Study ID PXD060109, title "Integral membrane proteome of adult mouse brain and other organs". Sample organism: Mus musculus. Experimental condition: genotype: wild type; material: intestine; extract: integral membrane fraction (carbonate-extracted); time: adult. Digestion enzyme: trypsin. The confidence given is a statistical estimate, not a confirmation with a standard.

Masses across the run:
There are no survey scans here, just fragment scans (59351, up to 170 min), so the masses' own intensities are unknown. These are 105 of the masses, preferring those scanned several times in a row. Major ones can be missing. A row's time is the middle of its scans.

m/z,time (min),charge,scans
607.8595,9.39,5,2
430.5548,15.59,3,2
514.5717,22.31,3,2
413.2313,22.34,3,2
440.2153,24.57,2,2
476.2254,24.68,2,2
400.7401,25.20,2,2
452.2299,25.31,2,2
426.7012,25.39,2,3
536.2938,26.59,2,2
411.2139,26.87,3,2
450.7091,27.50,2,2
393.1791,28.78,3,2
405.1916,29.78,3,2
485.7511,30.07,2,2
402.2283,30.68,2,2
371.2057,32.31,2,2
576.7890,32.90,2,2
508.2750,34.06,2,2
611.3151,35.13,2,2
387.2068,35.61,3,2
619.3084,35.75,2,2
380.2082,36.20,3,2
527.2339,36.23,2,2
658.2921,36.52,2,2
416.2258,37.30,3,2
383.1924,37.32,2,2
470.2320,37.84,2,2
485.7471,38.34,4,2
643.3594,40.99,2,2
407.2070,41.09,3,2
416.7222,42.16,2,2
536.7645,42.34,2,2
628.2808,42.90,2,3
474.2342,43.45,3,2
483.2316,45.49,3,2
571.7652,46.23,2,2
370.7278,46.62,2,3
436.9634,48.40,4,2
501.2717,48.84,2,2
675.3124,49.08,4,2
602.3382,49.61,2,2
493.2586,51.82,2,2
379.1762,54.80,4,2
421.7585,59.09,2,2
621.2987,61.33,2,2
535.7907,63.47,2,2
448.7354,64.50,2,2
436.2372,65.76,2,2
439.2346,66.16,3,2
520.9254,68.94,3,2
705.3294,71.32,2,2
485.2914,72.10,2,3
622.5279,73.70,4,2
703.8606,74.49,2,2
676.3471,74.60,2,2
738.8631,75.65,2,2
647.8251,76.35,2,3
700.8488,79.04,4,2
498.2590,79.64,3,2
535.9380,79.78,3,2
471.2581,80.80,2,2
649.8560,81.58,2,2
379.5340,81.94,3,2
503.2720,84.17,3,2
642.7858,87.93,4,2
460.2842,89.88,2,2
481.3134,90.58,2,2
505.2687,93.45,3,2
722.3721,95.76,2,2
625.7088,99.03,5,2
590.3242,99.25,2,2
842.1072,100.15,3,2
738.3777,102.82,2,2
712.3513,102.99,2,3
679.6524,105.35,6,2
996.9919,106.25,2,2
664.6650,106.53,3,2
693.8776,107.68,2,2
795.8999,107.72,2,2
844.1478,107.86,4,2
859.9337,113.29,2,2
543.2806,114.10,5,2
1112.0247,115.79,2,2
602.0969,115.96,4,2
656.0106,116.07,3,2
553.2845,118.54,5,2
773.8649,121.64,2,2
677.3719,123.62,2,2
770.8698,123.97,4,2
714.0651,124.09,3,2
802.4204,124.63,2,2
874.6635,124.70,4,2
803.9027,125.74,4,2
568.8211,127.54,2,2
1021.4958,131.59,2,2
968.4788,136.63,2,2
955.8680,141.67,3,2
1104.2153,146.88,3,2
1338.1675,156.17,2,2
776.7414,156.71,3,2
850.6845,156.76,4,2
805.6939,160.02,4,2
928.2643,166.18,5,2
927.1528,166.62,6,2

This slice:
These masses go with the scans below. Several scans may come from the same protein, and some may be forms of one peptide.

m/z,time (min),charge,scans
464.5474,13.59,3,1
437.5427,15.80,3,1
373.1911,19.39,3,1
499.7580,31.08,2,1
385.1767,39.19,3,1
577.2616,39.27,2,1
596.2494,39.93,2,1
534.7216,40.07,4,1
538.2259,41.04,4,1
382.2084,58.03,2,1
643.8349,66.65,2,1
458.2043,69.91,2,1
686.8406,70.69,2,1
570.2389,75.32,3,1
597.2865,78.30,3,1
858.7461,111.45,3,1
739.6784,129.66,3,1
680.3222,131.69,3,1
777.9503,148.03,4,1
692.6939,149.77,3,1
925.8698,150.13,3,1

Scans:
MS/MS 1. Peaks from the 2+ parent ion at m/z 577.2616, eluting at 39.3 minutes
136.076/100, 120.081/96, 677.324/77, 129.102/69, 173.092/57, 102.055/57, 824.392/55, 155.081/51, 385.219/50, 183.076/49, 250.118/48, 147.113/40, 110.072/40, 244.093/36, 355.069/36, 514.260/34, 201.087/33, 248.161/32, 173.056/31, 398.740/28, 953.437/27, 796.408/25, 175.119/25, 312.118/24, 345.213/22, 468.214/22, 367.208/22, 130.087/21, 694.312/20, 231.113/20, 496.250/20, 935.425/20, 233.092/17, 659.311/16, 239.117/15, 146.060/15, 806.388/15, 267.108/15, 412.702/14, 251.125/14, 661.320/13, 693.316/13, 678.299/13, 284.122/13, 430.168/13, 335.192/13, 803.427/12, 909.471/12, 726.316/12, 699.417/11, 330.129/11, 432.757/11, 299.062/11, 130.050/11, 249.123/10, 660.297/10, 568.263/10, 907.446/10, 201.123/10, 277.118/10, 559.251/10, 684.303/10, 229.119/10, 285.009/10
Call: EAEFYEHTK - 99%
Ion assignments:
102.06	a1
110.07	imm H
120.08	imm F
129.10	y1-18
130.09	y1-17
136.08	imm Y
147.11	y1
173.09	a2
183.08	b2-18
201.09	b2
248.16	y2
249.12	y4-17^2+
267.11	int(EH)
277.12	int(EF)
312.12	b3-18
330.13	b3
367.21	y3-18
385.22	y3
412.70	y6^2+
468.21	y7-18^2+
496.25	y4-18
514.26	y4
659.31	y5-18
660.30	y5-17
677.32	y5
806.39	y6-18
824.39	y6
935.43	y7-18
953.44	y7

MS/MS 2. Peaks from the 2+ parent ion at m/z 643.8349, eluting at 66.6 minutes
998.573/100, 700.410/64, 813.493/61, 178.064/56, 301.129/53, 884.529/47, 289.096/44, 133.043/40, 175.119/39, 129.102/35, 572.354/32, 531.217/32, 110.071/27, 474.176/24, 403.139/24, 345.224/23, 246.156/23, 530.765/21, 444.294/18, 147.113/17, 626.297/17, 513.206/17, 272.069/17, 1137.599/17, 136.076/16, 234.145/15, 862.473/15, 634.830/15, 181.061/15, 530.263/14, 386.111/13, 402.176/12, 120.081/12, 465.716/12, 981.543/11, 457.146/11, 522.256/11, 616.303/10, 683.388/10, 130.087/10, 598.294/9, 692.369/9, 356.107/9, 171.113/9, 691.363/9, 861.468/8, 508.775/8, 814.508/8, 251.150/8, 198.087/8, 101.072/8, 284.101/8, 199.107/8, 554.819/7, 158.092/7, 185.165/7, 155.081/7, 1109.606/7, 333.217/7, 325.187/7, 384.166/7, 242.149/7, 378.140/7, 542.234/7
Call: C[Carbamidomethyl]QNALQQVVAR - 99%
Ion assignments:
101.07	imm Q
133.04	a1
158.09	y1-17
171.11	int(VA)
175.12	y1
242.15	int(LQ)
246.16	y2
272.07	b2-17
289.10	b2
345.22	y3
386.11	b3-17
403.14	b3
444.29	y4
457.15	b4-17
474.18	b4
572.35	y5
634.83	parent-18^2+
683.39	y6-17
700.41	y6
813.49	y7
884.53	y8
981.54	y9-17
998.57	y9
1109.61	y10-17

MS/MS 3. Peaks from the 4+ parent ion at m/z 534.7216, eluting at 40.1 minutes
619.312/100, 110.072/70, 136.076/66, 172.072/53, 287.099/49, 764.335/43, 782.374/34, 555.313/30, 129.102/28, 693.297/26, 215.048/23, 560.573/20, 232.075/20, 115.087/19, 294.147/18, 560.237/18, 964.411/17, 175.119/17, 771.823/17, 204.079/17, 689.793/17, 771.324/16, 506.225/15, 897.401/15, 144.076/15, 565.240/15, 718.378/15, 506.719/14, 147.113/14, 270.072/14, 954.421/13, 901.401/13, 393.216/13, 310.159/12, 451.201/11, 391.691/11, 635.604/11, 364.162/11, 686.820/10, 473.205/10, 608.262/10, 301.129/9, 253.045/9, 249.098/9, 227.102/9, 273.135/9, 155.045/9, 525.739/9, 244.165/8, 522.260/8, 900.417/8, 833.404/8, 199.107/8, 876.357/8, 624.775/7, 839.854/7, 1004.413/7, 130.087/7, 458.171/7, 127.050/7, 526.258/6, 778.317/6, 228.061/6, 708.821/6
Call: AC[Carbamidomethyl]PEHYYADQHAQTC[Carbamidomethyl]ER - 99%
Ion assignments:
110.07	imm H
136.08	imm Y
175.12	y1
204.08	a2
232.08	b2
301.13	a3
364.16	int(PEH)
451.20	y7^2+
458.17	b4
506.23	y8-18^2+
506.72	y8-17^2+
560.24	y13^3+
560.57	y13^3+ isotope
565.24	y4
608.26	y10^2+
635.60	y15^3+
689.79	y11^2+
693.30	y5
764.34	y6
771.32	y12^2+
771.82	y12^2+ isotope
839.85	y13^2+
901.40	y7

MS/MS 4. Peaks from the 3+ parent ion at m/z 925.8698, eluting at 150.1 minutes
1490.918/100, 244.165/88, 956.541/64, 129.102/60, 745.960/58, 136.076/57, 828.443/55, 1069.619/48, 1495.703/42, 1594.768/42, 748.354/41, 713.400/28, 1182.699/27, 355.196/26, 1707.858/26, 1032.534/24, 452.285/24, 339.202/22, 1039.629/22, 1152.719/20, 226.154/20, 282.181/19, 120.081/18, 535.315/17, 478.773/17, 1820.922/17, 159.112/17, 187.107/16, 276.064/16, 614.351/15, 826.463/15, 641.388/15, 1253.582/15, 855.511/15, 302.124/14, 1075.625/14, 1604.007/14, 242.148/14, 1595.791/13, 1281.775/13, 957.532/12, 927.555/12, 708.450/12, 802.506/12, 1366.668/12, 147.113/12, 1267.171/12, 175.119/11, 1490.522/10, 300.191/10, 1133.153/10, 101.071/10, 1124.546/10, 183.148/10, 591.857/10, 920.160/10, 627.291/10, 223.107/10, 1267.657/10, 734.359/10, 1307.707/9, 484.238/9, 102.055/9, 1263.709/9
Call: SVDC[Carbamidomethyl]LQGILSVIPLQLLAFHLAVLR - 90%
Ion assignments:
101.07	imm Q
120.08	imm F
159.11	a2
175.12	y1
187.11	b2
282.18	int(LSV-18)
300.19	int(LSV)
339.20	int(PLQ)
452.29	int(IPLQ)
708.45	y6
745.96	y13^2+
802.51	y14^2+
855.51	y7
1039.63	y9
1152.72	y10
1267.66	b12-18
1490.92	y13
1604.01	y14

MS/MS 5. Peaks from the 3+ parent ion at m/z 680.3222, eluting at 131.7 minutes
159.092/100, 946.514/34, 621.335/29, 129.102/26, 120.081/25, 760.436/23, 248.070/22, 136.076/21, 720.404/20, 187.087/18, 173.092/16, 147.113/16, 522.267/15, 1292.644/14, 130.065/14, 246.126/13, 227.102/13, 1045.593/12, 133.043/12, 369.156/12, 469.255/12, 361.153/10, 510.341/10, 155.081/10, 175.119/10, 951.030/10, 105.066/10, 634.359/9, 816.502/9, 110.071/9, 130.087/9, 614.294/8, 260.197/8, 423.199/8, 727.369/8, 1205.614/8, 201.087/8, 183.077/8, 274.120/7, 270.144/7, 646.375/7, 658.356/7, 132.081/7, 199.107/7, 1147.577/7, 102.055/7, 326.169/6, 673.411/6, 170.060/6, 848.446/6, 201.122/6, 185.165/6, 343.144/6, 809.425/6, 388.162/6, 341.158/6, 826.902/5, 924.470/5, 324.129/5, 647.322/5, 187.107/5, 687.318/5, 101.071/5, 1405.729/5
Call: EAWSC[Carbamidomethyl]LSC[Carbamidomethyl]VWSYHLLK - 99%
Ion assignments:
102.06	a1
110.07	imm H
129.10	y1-18
130.09	y1-17
133.04	imm C(cam)
136.08	imm Y
147.11	y1
159.09	imm W
173.09	a2
183.08	b2-18
201.09	b2
201.12	int(LS)
246.13	int(WS-28)
248.07	int(SC[Carbamidomethyl])
260.20	y2
274.12	int(WS)
343.14	int(SC[Carbamidomethyl]L-18)
361.15	int(SC[Carbamidomethyl]L)
369.16	b3-18
388.16	int(SYH)
510.34	y4
760.44	y6
826.90	y13^2+
946.51	y7
1045.59	y8
1205.61	y9
1292.64	y10
1405.73	y11

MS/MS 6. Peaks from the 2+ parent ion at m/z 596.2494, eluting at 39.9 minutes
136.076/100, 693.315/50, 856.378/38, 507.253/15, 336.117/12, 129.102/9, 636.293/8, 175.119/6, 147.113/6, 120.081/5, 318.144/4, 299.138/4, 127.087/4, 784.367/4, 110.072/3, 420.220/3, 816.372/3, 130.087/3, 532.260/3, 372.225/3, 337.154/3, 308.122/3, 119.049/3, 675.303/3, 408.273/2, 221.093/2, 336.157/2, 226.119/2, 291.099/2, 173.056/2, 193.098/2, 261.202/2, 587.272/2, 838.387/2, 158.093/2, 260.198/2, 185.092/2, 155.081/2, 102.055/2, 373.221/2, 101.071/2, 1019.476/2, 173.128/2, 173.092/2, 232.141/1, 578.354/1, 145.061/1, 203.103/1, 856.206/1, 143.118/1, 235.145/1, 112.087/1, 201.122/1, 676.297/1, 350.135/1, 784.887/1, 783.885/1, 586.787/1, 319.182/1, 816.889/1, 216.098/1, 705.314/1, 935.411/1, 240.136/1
Call: DGYYGESTSGR - 99%
Ion assignments:
102.06	imm E
112.09	imm R-17
136.08	imm Y
145.06	a2
158.09	y1-17
173.06	b2
175.12	y1
193.10	int(GY-28)
221.09	int(GY)
232.14	y2
308.12	a3
336.12	b3
350.14	int(YGE)
420.22	y4
507.25	y5
636.29	y6
675.30	y7-18
676.30	y7-17
693.32	y7
856.38	y8

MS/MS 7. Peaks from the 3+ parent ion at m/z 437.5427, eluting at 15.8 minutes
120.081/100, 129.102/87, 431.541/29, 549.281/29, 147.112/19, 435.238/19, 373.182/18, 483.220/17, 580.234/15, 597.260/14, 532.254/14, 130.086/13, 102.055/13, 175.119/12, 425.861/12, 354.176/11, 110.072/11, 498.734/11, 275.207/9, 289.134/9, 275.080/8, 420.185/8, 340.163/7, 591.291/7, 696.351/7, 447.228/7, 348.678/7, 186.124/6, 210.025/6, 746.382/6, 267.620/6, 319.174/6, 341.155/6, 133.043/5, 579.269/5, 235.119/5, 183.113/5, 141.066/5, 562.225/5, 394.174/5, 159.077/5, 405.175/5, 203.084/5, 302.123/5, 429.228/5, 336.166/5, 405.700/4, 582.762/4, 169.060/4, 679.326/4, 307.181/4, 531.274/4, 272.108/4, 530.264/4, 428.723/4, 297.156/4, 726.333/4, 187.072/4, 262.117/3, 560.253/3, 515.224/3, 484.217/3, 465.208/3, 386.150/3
Call: EGKGENFNC[Carbamidomethyl]KK - 99%
Ion assignments:
102.06	a1
120.08	imm F
129.10	y1-18
130.09	y1-17
133.04	imm C(cam)
147.11	y1
159.08	a2
169.06	b2-18
186.12	int(GK)
187.07	b2
262.12	int(NF)
275.08	int(NC[Carbamidomethyl])
275.21	y2
289.13	int(C[Carbamidomethyl]K)
297.16	b3-18
340.16	y5-17^2+
348.68	y5^2+
354.18	b4-18
405.70	y6^2+
431.54	parent-18^3+
435.24	y3
483.22	b5-18
498.73	y8^2+
531.27	y4-18
532.25	y4-17
549.28	y4
582.76	b10^2+
591.29	y10^2+
597.26	b6-18
679.33	y5-17
696.35	y5

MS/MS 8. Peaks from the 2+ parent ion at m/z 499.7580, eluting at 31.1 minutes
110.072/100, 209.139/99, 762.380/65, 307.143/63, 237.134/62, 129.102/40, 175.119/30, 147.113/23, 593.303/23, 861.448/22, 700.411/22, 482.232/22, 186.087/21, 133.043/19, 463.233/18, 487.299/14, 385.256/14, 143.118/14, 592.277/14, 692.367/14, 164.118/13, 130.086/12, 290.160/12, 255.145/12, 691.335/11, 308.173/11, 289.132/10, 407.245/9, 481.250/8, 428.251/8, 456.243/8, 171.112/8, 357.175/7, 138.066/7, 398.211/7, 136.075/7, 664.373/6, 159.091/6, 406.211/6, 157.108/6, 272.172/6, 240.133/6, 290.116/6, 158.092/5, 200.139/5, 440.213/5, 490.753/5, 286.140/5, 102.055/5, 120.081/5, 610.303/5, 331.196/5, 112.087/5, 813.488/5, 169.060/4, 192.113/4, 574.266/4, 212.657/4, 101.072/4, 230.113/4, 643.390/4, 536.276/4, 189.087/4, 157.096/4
Call: HVAVEGVC[Carbamidomethyl]K - 99%
Ion assignments:
102.06	imm E
110.07	imm H
129.10	y1-18
130.09	y1-17
133.04	imm C(cam)
143.12	int(VA-28)
147.11	y1
157.10	int(GV)
171.11	int(VA)
209.14	a2
237.13	b2
286.14	int(VEG)
289.13	y2-18
290.12	y2-17
290.16	b3-18
307.14	y2
308.17	b3
357.18	int(AVEG)
406.21	y3
407.25	b4
463.23	y4
490.75	parent-18^2+
536.28	b5
574.27	y5-18
592.28	y5
593.30	b6
664.37	a7
691.34	y6
692.37	b7
762.38	y7
861.45	y8

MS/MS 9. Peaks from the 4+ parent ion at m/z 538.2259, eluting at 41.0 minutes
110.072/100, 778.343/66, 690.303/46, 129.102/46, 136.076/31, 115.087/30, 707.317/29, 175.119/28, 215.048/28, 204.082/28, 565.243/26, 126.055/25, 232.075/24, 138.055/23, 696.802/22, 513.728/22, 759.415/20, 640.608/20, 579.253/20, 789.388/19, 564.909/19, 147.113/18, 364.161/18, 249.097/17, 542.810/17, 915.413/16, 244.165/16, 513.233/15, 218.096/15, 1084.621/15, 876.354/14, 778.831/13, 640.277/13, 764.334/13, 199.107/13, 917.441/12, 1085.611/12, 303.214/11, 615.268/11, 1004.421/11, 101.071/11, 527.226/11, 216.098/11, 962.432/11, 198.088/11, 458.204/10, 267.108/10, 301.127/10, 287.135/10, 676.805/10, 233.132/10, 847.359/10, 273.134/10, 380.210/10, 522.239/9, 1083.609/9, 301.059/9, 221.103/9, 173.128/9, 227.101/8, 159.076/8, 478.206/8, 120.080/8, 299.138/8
Against scan 3, this peptide measures about 14.02 Da heavier. The peaks in common include scan 3's b2 and y1. Moved by the same mass, divided by the ion's charge: scan 3's y4 to 579.25, y5 to 707.32, y6 to 778.34, y7 to 915.41, y7^2+ to 458.20.
Call: AC[Carbamidomethyl]PEHYYADQHAQTC[Carbamidomethyl]E[Methyl]R - 90%
Ion assignments:
101.07	imm Q
110.07	imm H
136.08	imm Y
175.12	y1
199.11	int(PE-28)
204.08	a2
227.10	int(PE)
232.08	b2
249.10	int(EH-18)
267.11	int(EH)
301.13	a3
364.16	int(PEH)
458.20	y7^2+
478.21	y3
513.23	y8-18^2+
513.73	y8-17^2+
522.24	y8^2+
527.23	int(PEHY)
564.91	y13^3+
565.24	y13^3+ isotope
579.25	y4
615.27	y10^2+
640.28	y15^3+
640.61	y15^3+ isotope
696.80	y11^2+
707.32	y5
778.34	y6
915.41	y7

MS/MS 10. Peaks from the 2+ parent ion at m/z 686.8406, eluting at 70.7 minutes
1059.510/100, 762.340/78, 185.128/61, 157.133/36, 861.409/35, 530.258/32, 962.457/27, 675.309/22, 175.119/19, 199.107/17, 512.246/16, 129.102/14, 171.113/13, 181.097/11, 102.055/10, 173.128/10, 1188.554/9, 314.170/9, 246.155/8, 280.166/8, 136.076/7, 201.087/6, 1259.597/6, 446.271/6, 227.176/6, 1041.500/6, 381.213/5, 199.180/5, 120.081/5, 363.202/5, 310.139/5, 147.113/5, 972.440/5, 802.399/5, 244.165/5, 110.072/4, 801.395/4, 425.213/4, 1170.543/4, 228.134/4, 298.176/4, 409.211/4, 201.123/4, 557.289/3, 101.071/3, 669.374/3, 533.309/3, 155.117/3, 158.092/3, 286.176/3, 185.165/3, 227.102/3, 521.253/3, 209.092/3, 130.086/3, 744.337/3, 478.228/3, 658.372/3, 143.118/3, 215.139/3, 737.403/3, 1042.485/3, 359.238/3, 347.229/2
Call: LAEPTVSYSSYR - 99%
Ion assignments:
102.06	imm E
136.08	imm Y
157.13	a2
158.09	y1-17
171.11	int(PT-28)
173.13	int(TV-28)
175.12	y1
181.10	int(PT-18)
185.13	b2
199.11	int(PT)
201.09	int(AE)
201.12	int(TV)
209.09	int(EP-18)
227.10	int(EP)
280.17	int(PTV-18)
286.18	a3
298.18	int(PTV)
314.17	b3
425.21	y3
512.25	y4
521.25	y9-18^2+
530.26	y9^2+
675.31	y5
744.34	y6-18
762.34	y6
861.41	y7
962.46	y8
1041.50	y9-18
1042.49	y9-17
1059.51	y9
1170.54	y10-18
1188.55	y10
1259.60	y11

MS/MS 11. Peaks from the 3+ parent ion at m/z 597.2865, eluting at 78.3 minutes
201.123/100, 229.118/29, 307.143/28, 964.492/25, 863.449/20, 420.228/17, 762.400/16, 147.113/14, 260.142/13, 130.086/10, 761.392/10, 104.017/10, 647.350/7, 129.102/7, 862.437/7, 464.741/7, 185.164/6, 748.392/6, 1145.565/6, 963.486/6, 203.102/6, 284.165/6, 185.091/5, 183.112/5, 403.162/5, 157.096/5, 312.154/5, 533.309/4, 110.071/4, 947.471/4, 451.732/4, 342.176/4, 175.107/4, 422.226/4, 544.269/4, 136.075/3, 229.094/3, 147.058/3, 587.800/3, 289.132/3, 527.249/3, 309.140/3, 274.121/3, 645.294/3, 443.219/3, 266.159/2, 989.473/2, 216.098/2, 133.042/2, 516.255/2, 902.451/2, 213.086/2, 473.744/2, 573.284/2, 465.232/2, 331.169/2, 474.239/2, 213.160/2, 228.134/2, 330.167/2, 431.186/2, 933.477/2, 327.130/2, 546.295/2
Call: not identified

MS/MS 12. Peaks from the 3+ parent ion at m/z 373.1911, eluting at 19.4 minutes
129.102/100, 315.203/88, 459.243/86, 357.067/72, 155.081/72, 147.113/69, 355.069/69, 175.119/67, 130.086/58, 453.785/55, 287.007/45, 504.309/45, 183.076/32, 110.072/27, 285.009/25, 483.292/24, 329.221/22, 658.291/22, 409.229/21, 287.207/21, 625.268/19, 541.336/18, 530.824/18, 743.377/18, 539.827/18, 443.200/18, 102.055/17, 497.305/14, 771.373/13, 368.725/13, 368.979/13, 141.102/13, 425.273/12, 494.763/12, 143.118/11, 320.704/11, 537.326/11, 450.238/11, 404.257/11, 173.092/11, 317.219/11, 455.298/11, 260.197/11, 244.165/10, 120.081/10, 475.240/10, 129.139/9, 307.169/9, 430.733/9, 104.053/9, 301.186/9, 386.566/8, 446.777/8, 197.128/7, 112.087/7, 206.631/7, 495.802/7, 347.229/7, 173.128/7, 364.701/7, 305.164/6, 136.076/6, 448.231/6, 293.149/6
Call: EAGGRGDASGLK - 99%
Ion assignments:
102.06	a1
112.09	imm R-17
129.10	y1-18
130.09	y1-17
147.11	y1
173.09	a2
183.08	b2-18
260.20	y2
317.22	y3
430.73	y9^2+
450.24	y10-18^2+
459.24	y10^2+
494.76	y11^2+
625.27	b7-18

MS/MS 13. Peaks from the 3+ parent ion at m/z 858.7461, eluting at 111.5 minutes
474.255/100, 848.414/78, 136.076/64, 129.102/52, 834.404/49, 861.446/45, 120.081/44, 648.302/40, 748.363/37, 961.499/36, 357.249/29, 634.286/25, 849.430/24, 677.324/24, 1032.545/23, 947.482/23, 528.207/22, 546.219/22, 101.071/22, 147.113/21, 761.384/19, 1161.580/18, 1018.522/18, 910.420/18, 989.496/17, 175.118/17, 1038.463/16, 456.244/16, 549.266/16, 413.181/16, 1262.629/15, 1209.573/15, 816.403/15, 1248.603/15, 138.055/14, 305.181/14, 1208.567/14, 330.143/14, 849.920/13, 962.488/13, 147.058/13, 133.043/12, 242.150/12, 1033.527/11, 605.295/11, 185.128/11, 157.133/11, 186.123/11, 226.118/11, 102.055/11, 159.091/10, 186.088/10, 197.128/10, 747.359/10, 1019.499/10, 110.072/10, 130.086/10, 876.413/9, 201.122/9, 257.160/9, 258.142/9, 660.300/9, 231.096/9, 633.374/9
Call: AGKYEQAIQC[Carbamidomethyl]YTEAISLC[Propionamide]PTEK - 75%
Ion assignments:
101.07	a2
102.06	imm E
120.08	b3-18^2+
129.10	y1-18
130.09	y1-17
133.04	imm C(cam)
136.08	imm Y
147.11	y1
157.13	int(AI-28)
185.13	int(AI)
186.12	int(GK)
201.12	int(IS)
231.10	int(TE)
242.15	int(IQ)
257.16	b3
258.14	y2-18
456.24	y4-18
474.26	y4
549.27	b5
648.30	y5
660.30	b6-17
677.32	b6
748.36	b7
761.38	y6
848.41	y7
861.45	b8
961.50	y8
989.50	b9
1032.55	y9
1161.58	y10
1262.63	y11

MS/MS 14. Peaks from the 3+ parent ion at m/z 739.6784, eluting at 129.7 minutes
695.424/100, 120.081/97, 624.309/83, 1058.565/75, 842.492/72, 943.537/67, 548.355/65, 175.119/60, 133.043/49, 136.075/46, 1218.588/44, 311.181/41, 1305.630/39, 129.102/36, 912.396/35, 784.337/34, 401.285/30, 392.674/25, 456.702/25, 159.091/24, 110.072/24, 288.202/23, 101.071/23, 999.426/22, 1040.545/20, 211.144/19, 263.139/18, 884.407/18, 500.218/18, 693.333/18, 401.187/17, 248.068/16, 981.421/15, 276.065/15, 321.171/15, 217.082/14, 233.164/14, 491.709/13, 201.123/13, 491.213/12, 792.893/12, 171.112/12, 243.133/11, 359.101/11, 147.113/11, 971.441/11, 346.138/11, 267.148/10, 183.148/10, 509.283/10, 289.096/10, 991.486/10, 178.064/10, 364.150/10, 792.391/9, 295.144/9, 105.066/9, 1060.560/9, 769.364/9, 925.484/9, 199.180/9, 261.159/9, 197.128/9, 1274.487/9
Call: GPRPTDC[Carbamidomethyl]QSC[Carbamidomethyl]DTFFFLLR - 99%
Ion assignments:
101.07	imm Q
120.08	imm F
133.04	imm C(cam)
175.12	y1
217.08	int(TD)
233.16	int(FL-28)
248.07	int(SC[Carbamidomethyl])
261.16	int(FL)
267.15	int(FF-28)
276.07	int(DC[Carbamidomethyl])
288.20	y2
289.10	int(C[Carbamidomethyl]Q)
295.14	int(FF)
311.18	b3
346.14	int(DTF-18)
364.15	int(DTF)
392.67	b7^2+
401.29	y3
456.70	b8^2+
491.21	b9-18^2+
491.71	b9-17^2+
500.22	b9^2+
509.28	b5
548.36	y4
624.31	b6
695.42	y5
784.34	b7
842.49	y6
884.41	a8
912.40	b8
943.54	y7
981.42	b9-18
999.43	b9
1040.55	y8-18
1058.57	y8
1218.59	y9
1274.49	b11
1305.63	y10

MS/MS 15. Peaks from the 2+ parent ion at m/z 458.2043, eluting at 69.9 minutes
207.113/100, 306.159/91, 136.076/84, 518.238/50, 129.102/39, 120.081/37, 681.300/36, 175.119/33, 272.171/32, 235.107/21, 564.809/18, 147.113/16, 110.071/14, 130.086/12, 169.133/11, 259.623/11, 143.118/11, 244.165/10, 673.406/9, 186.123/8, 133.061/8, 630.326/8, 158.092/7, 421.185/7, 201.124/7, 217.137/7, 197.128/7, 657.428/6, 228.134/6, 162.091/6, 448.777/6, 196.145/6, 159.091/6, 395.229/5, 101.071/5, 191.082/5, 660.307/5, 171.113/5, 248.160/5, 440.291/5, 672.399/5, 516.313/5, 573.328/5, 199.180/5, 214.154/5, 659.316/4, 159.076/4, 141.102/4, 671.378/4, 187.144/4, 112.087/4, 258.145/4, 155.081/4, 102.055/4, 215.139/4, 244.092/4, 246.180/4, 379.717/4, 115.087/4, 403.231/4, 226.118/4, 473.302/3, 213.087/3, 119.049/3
Call: SFYPDMR - 98%
Ion assignments:
112.09	imm R-17
120.08	imm F
136.08	imm Y
158.09	y1-17
175.12	y1
207.11	a2
213.09	int(PD)
235.11	b2
259.62	y4^2+
306.16	y2
421.19	y3
518.24	y4
681.30	y5

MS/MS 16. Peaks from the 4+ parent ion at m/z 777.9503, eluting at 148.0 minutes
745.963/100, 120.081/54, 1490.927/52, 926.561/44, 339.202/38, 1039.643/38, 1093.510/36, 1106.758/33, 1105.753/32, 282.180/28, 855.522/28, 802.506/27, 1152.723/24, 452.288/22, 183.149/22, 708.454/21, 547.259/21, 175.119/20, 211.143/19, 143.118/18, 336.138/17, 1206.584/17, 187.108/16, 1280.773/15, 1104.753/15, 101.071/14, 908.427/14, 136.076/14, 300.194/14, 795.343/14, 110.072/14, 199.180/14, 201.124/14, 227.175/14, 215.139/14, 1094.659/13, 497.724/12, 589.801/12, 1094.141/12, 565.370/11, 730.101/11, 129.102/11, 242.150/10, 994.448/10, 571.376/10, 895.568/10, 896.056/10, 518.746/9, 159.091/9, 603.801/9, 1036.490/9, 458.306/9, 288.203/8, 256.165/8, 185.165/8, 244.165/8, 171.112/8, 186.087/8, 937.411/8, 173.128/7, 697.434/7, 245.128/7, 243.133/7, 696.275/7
Relative to scan 4, this peptide measures about 333.18 Da heavier. Recurring here: scan 4's y1, y6, y7, y9, y10, y13, y13^2+ and y14^2+.
Call: VPHSVDC[Carbamidomethyl]LQGILSVIPLQLLAFHLAVLR - 99%
Ion assignments:
101.07	imm Q
110.07	imm H
120.08	imm F
143.12	int(GI-28)
171.11	int(GI)
173.13	int(LS-28)
175.12	y1
183.15	int(IP-28)
186.09	int(QG)
187.11	int(SV)
199.18	int(IL-28)
201.12	int(LS)
211.14	int(IP)
227.18	int(IL)
242.15	int(LQ)
282.18	int(LSV-18)
288.20	y2
300.19	int(LSV)
339.20	int(PLQ)
452.29	int(IPLQ)
458.31	y4
518.75	b9^2+
547.26	b10^2+
565.37	int(PLQLL)
603.80	b11^2+
696.28	int(PHSVDC[Carbamidomethyl])
697.43	y12^2+
708.45	y6
745.96	y13^2+
795.34	b7
802.51	y14^2+
855.52	y7
895.57	y16^2+
908.43	b8
926.56	y8
1036.49	b9
1039.64	y9
1093.51	b10
1152.72	y10
1206.58	b11
1280.77	y11
1490.93	y13

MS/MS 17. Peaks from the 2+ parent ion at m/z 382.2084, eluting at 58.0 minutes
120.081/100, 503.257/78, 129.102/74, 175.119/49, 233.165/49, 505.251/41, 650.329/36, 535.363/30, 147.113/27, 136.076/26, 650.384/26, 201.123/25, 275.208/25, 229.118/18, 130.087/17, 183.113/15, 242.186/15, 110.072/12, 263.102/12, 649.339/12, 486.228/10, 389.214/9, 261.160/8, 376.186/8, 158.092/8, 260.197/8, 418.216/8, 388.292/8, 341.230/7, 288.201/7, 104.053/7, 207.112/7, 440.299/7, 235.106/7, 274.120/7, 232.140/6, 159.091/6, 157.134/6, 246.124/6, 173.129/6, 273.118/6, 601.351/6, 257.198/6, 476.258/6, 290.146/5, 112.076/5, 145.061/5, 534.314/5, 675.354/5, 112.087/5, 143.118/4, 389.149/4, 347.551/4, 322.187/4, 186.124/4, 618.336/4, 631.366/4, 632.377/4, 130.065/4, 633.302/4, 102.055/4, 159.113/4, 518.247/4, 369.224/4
Call: LSSGPFR - 40%
Ion assignments:
112.09	imm R-17
120.08	imm F
158.09	y1-17
173.13	a2
175.12	y1
183.11	b2-18
201.12	b2
322.19	y2
476.26	y4
633.30	y6-17
650.33	y6
Looks chimeric with: SGISWGR, 2+, precursor 381.70. Ions: b2 145.06, y2 232.14, y3 418.22, y4 505.25, y5 618.34, y6 675.35

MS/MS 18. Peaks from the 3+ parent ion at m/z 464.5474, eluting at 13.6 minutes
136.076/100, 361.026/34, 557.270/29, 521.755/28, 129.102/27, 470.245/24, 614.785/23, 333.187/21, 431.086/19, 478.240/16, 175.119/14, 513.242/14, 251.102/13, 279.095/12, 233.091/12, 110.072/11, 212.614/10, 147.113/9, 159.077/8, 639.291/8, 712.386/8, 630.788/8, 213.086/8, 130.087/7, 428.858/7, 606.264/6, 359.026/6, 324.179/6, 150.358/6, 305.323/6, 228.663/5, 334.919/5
Call: YDASNENKHGTR - 99%
Ion assignments:
110.07	imm H
136.08	imm Y
159.08	int(AS)
175.12	y1
251.10	a2
279.10	b2
333.19	y3
470.25	y4
478.24	y8^2+
513.24	y9-17^2+
521.76	y9^2+
557.27	y10^2+
606.26	y11-17^2+
614.79	y11^2+
712.39	y6

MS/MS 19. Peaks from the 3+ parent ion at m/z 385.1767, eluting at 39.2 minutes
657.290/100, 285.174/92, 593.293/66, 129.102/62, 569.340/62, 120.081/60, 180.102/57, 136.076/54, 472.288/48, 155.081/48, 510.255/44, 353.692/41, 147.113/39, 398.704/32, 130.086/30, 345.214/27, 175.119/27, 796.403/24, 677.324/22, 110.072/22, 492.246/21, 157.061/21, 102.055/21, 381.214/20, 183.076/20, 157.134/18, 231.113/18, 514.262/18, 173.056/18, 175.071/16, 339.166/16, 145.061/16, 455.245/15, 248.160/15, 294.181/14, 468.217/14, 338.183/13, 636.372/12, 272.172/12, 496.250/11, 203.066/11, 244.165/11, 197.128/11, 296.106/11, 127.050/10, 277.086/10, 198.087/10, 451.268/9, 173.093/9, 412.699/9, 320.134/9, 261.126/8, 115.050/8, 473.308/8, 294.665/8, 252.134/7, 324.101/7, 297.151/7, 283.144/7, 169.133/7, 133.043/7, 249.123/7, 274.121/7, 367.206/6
The same neutral mass as scan 1, at another charge and at about the same time. Recurring here: scan 1's y1, y2, y4, y5 and y6^2+.
Call: EAEFYEHTK - 99%
Ion assignments:
102.06	a1
110.07	imm H
120.08	imm F
129.10	y1-18
130.09	y1-17
136.08	imm Y
147.11	y1
173.09	a2
183.08	b2-18
248.16	y2
249.12	y4-17^2+
339.17	y5^2+
367.21	y3-18
412.70	y6^2+
468.22	y7-18^2+
496.25	y4-18
514.26	y4
677.32	y5
Looks chimeric with: DGAIC[Carbamidomethyl]YKPTK, 3+, precursor 384.86. Ions: b2 173.06, y3 345.21, y4 473.31, y5 636.37, y6 796.40

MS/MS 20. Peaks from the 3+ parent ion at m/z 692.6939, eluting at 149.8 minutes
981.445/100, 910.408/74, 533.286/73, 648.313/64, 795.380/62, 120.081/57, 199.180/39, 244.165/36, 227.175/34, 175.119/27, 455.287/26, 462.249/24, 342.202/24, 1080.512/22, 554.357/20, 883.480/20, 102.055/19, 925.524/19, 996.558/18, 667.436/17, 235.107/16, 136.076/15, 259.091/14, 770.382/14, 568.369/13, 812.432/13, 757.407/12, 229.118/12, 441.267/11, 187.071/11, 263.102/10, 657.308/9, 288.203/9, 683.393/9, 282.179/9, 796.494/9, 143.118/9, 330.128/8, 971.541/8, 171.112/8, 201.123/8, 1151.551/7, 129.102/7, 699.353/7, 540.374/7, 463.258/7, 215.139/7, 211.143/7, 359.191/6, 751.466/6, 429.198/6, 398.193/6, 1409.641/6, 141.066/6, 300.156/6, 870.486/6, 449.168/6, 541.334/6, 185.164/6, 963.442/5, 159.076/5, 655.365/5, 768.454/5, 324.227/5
Call: ILLDLVEEAVADFDAC[Propionamide]IR - 90%
Ion assignments:
102.06	imm E
120.08	imm F
143.12	int(AV-28)
159.08	int(AD-28)
171.11	int(AV)
175.12	y1
187.07	int(AD)
199.18	a2
201.12	int(LD-28)
227.18	b2
229.12	int(LD)
235.11	int(DF-28)
259.09	int(EE)
263.10	int(DF)
288.20	y2
300.16	int(EAV)
330.13	int(EEA)
342.20	int(LLD)
398.19	y6^2+
429.20	int(VEEA)
441.27	int(LDLV)
449.17	int(ADFD)
455.29	b4
462.25	y3
533.29	y4
540.37	a5
568.37	b5
648.31	y5
667.44	b6
795.38	y6
910.41	y7
925.52	b8
963.44	y8-18
981.45	y8
996.56	b9
1080.51	y9
1151.55	y10
1409.64	y12

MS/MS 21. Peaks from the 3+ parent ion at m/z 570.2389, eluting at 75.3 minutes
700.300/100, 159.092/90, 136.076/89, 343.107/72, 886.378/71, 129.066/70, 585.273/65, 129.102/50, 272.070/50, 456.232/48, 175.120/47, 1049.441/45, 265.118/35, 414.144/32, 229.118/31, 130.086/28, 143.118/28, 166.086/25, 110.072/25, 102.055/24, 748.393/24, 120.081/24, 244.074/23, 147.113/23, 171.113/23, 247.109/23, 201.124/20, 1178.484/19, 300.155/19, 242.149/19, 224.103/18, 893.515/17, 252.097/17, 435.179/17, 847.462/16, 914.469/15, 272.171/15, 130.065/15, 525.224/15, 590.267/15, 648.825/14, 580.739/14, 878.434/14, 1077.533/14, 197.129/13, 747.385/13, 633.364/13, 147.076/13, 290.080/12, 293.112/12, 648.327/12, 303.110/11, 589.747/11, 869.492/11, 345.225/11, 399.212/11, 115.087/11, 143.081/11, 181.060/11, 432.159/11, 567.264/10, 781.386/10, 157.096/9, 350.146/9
Call: EC[Carbamidomethyl]AAVEYWDEGSHR - 99%
Ion assignments:
102.06	a1
110.07	imm H
115.09	int(AA-28)
136.08	imm Y
143.08	int(AA)
143.12	int(AV-28)
159.09	imm W
171.11	int(AV)
175.12	y1
201.12	int(VE-28)
229.12	int(VE)
242.15	int(AAV)
265.12	int(EY-28)
272.07	b2-18
290.08	b2
293.11	int(EY)
300.16	int(AVE)
303.11	int(C[Carbamidomethyl]AA)
343.11	b3-18
399.21	y3
414.14	b4-18
432.16	b4
435.18	y7-17^2+
456.23	y4
525.22	y8^2+
567.26	y5-18
580.74	y9-18^2+
585.27	y5
589.75	y9^2+
700.30	y6
886.38	y7
1049.44	y8
1178.48	y9

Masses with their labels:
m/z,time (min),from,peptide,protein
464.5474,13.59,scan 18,YDASNENKHGTR,Pcsk5
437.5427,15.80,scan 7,EGKGENFNC[Carbamidomethyl]KK,Pcsk5
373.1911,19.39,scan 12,EAGGRGDASGLK,Tomm70
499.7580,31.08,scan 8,HVAVEGVC[Carbamidomethyl]K,Pcsk5
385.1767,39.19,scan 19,EAEFYEHTK,Pcsk5
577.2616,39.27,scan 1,EAEFYEHTK,Pcsk5
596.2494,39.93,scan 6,DGYYGESTSGR,Pcsk5
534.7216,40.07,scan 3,AC[Carbamidomethyl]PEHYYADQHAQTC[Carbamidomethyl]ER,Pcsk5
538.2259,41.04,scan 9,AC[Carbamidomethyl]PEHYYADQHAQTC[Carbamidomethyl]E[Methyl]R,Pcsk5
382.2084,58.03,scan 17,LSSGPFR (only a guess),-
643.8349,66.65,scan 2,C[Carbamidomethyl]QNALQQVVAR,Gfpt1
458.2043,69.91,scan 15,SFYPDMR,Pcsk5
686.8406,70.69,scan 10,LAEPTVSYSSYR,Pcsk5
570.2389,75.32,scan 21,EC[Carbamidomethyl]AAVEYWDEGSHR,Pcsk5
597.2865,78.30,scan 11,unknown,-
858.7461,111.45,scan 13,AGKYEQAIQC[Carbamidomethyl]YTEAISLC[Propionamide]PTEK (uncertain),"Tomm70, if the peptide is right"
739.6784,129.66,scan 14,GPRPTDC[Carbamidomethyl]QSC[Carbamidomethyl]DTFFFLLR,Pcsk5
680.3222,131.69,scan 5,EAWSC[Carbamidomethyl]LSC[Carbamidomethyl]VWSYHLLK,Pcsk5
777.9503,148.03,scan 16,VPHSVDC[Carbamidomethyl]LQGILSVIPLQLLAFHLAVLR,Gfpt1
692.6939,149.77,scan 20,ILLDLVEEAVADFDAC[Propionamide]IR,Tomm70
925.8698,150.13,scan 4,SVDC[Carbamidomethyl]LQGILSVIPLQLLAFHLAVLR,Gfpt1

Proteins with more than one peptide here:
- Scans 1, 3, 5, 6, 7, 8, 9, 10, 14, 15, 18, 19 and 21: 11 peptides of Proprotein convertase subtilisin/kexin type 5 (Pcsk5, Q04592). These scans cover residues 206-217, 1343-1351, 1387-1393, 1480-1493, 1581-1591, 1604-1621, 1629-1645, 1657-1672, 1686-1696, 1759-1767 and 1805-1816 of its 1877 residues.
- Scans 2, 4 and 16: 3 peptides of Glutamine--fructose-6-phosphate aminotransferase [isomerizing] 1 (Gfpt1, P47856). These scans cover residues 618-628 and 653-680 of its 697 residues.
- Scans 12 and 20: 2 peptides of Mitochondrial import receptor subunit TOM70 (Tomm70, Q9CZW5). These scans cover residues 70-81 and 415-432 of its 611 residues. Scan 13 may belong here too.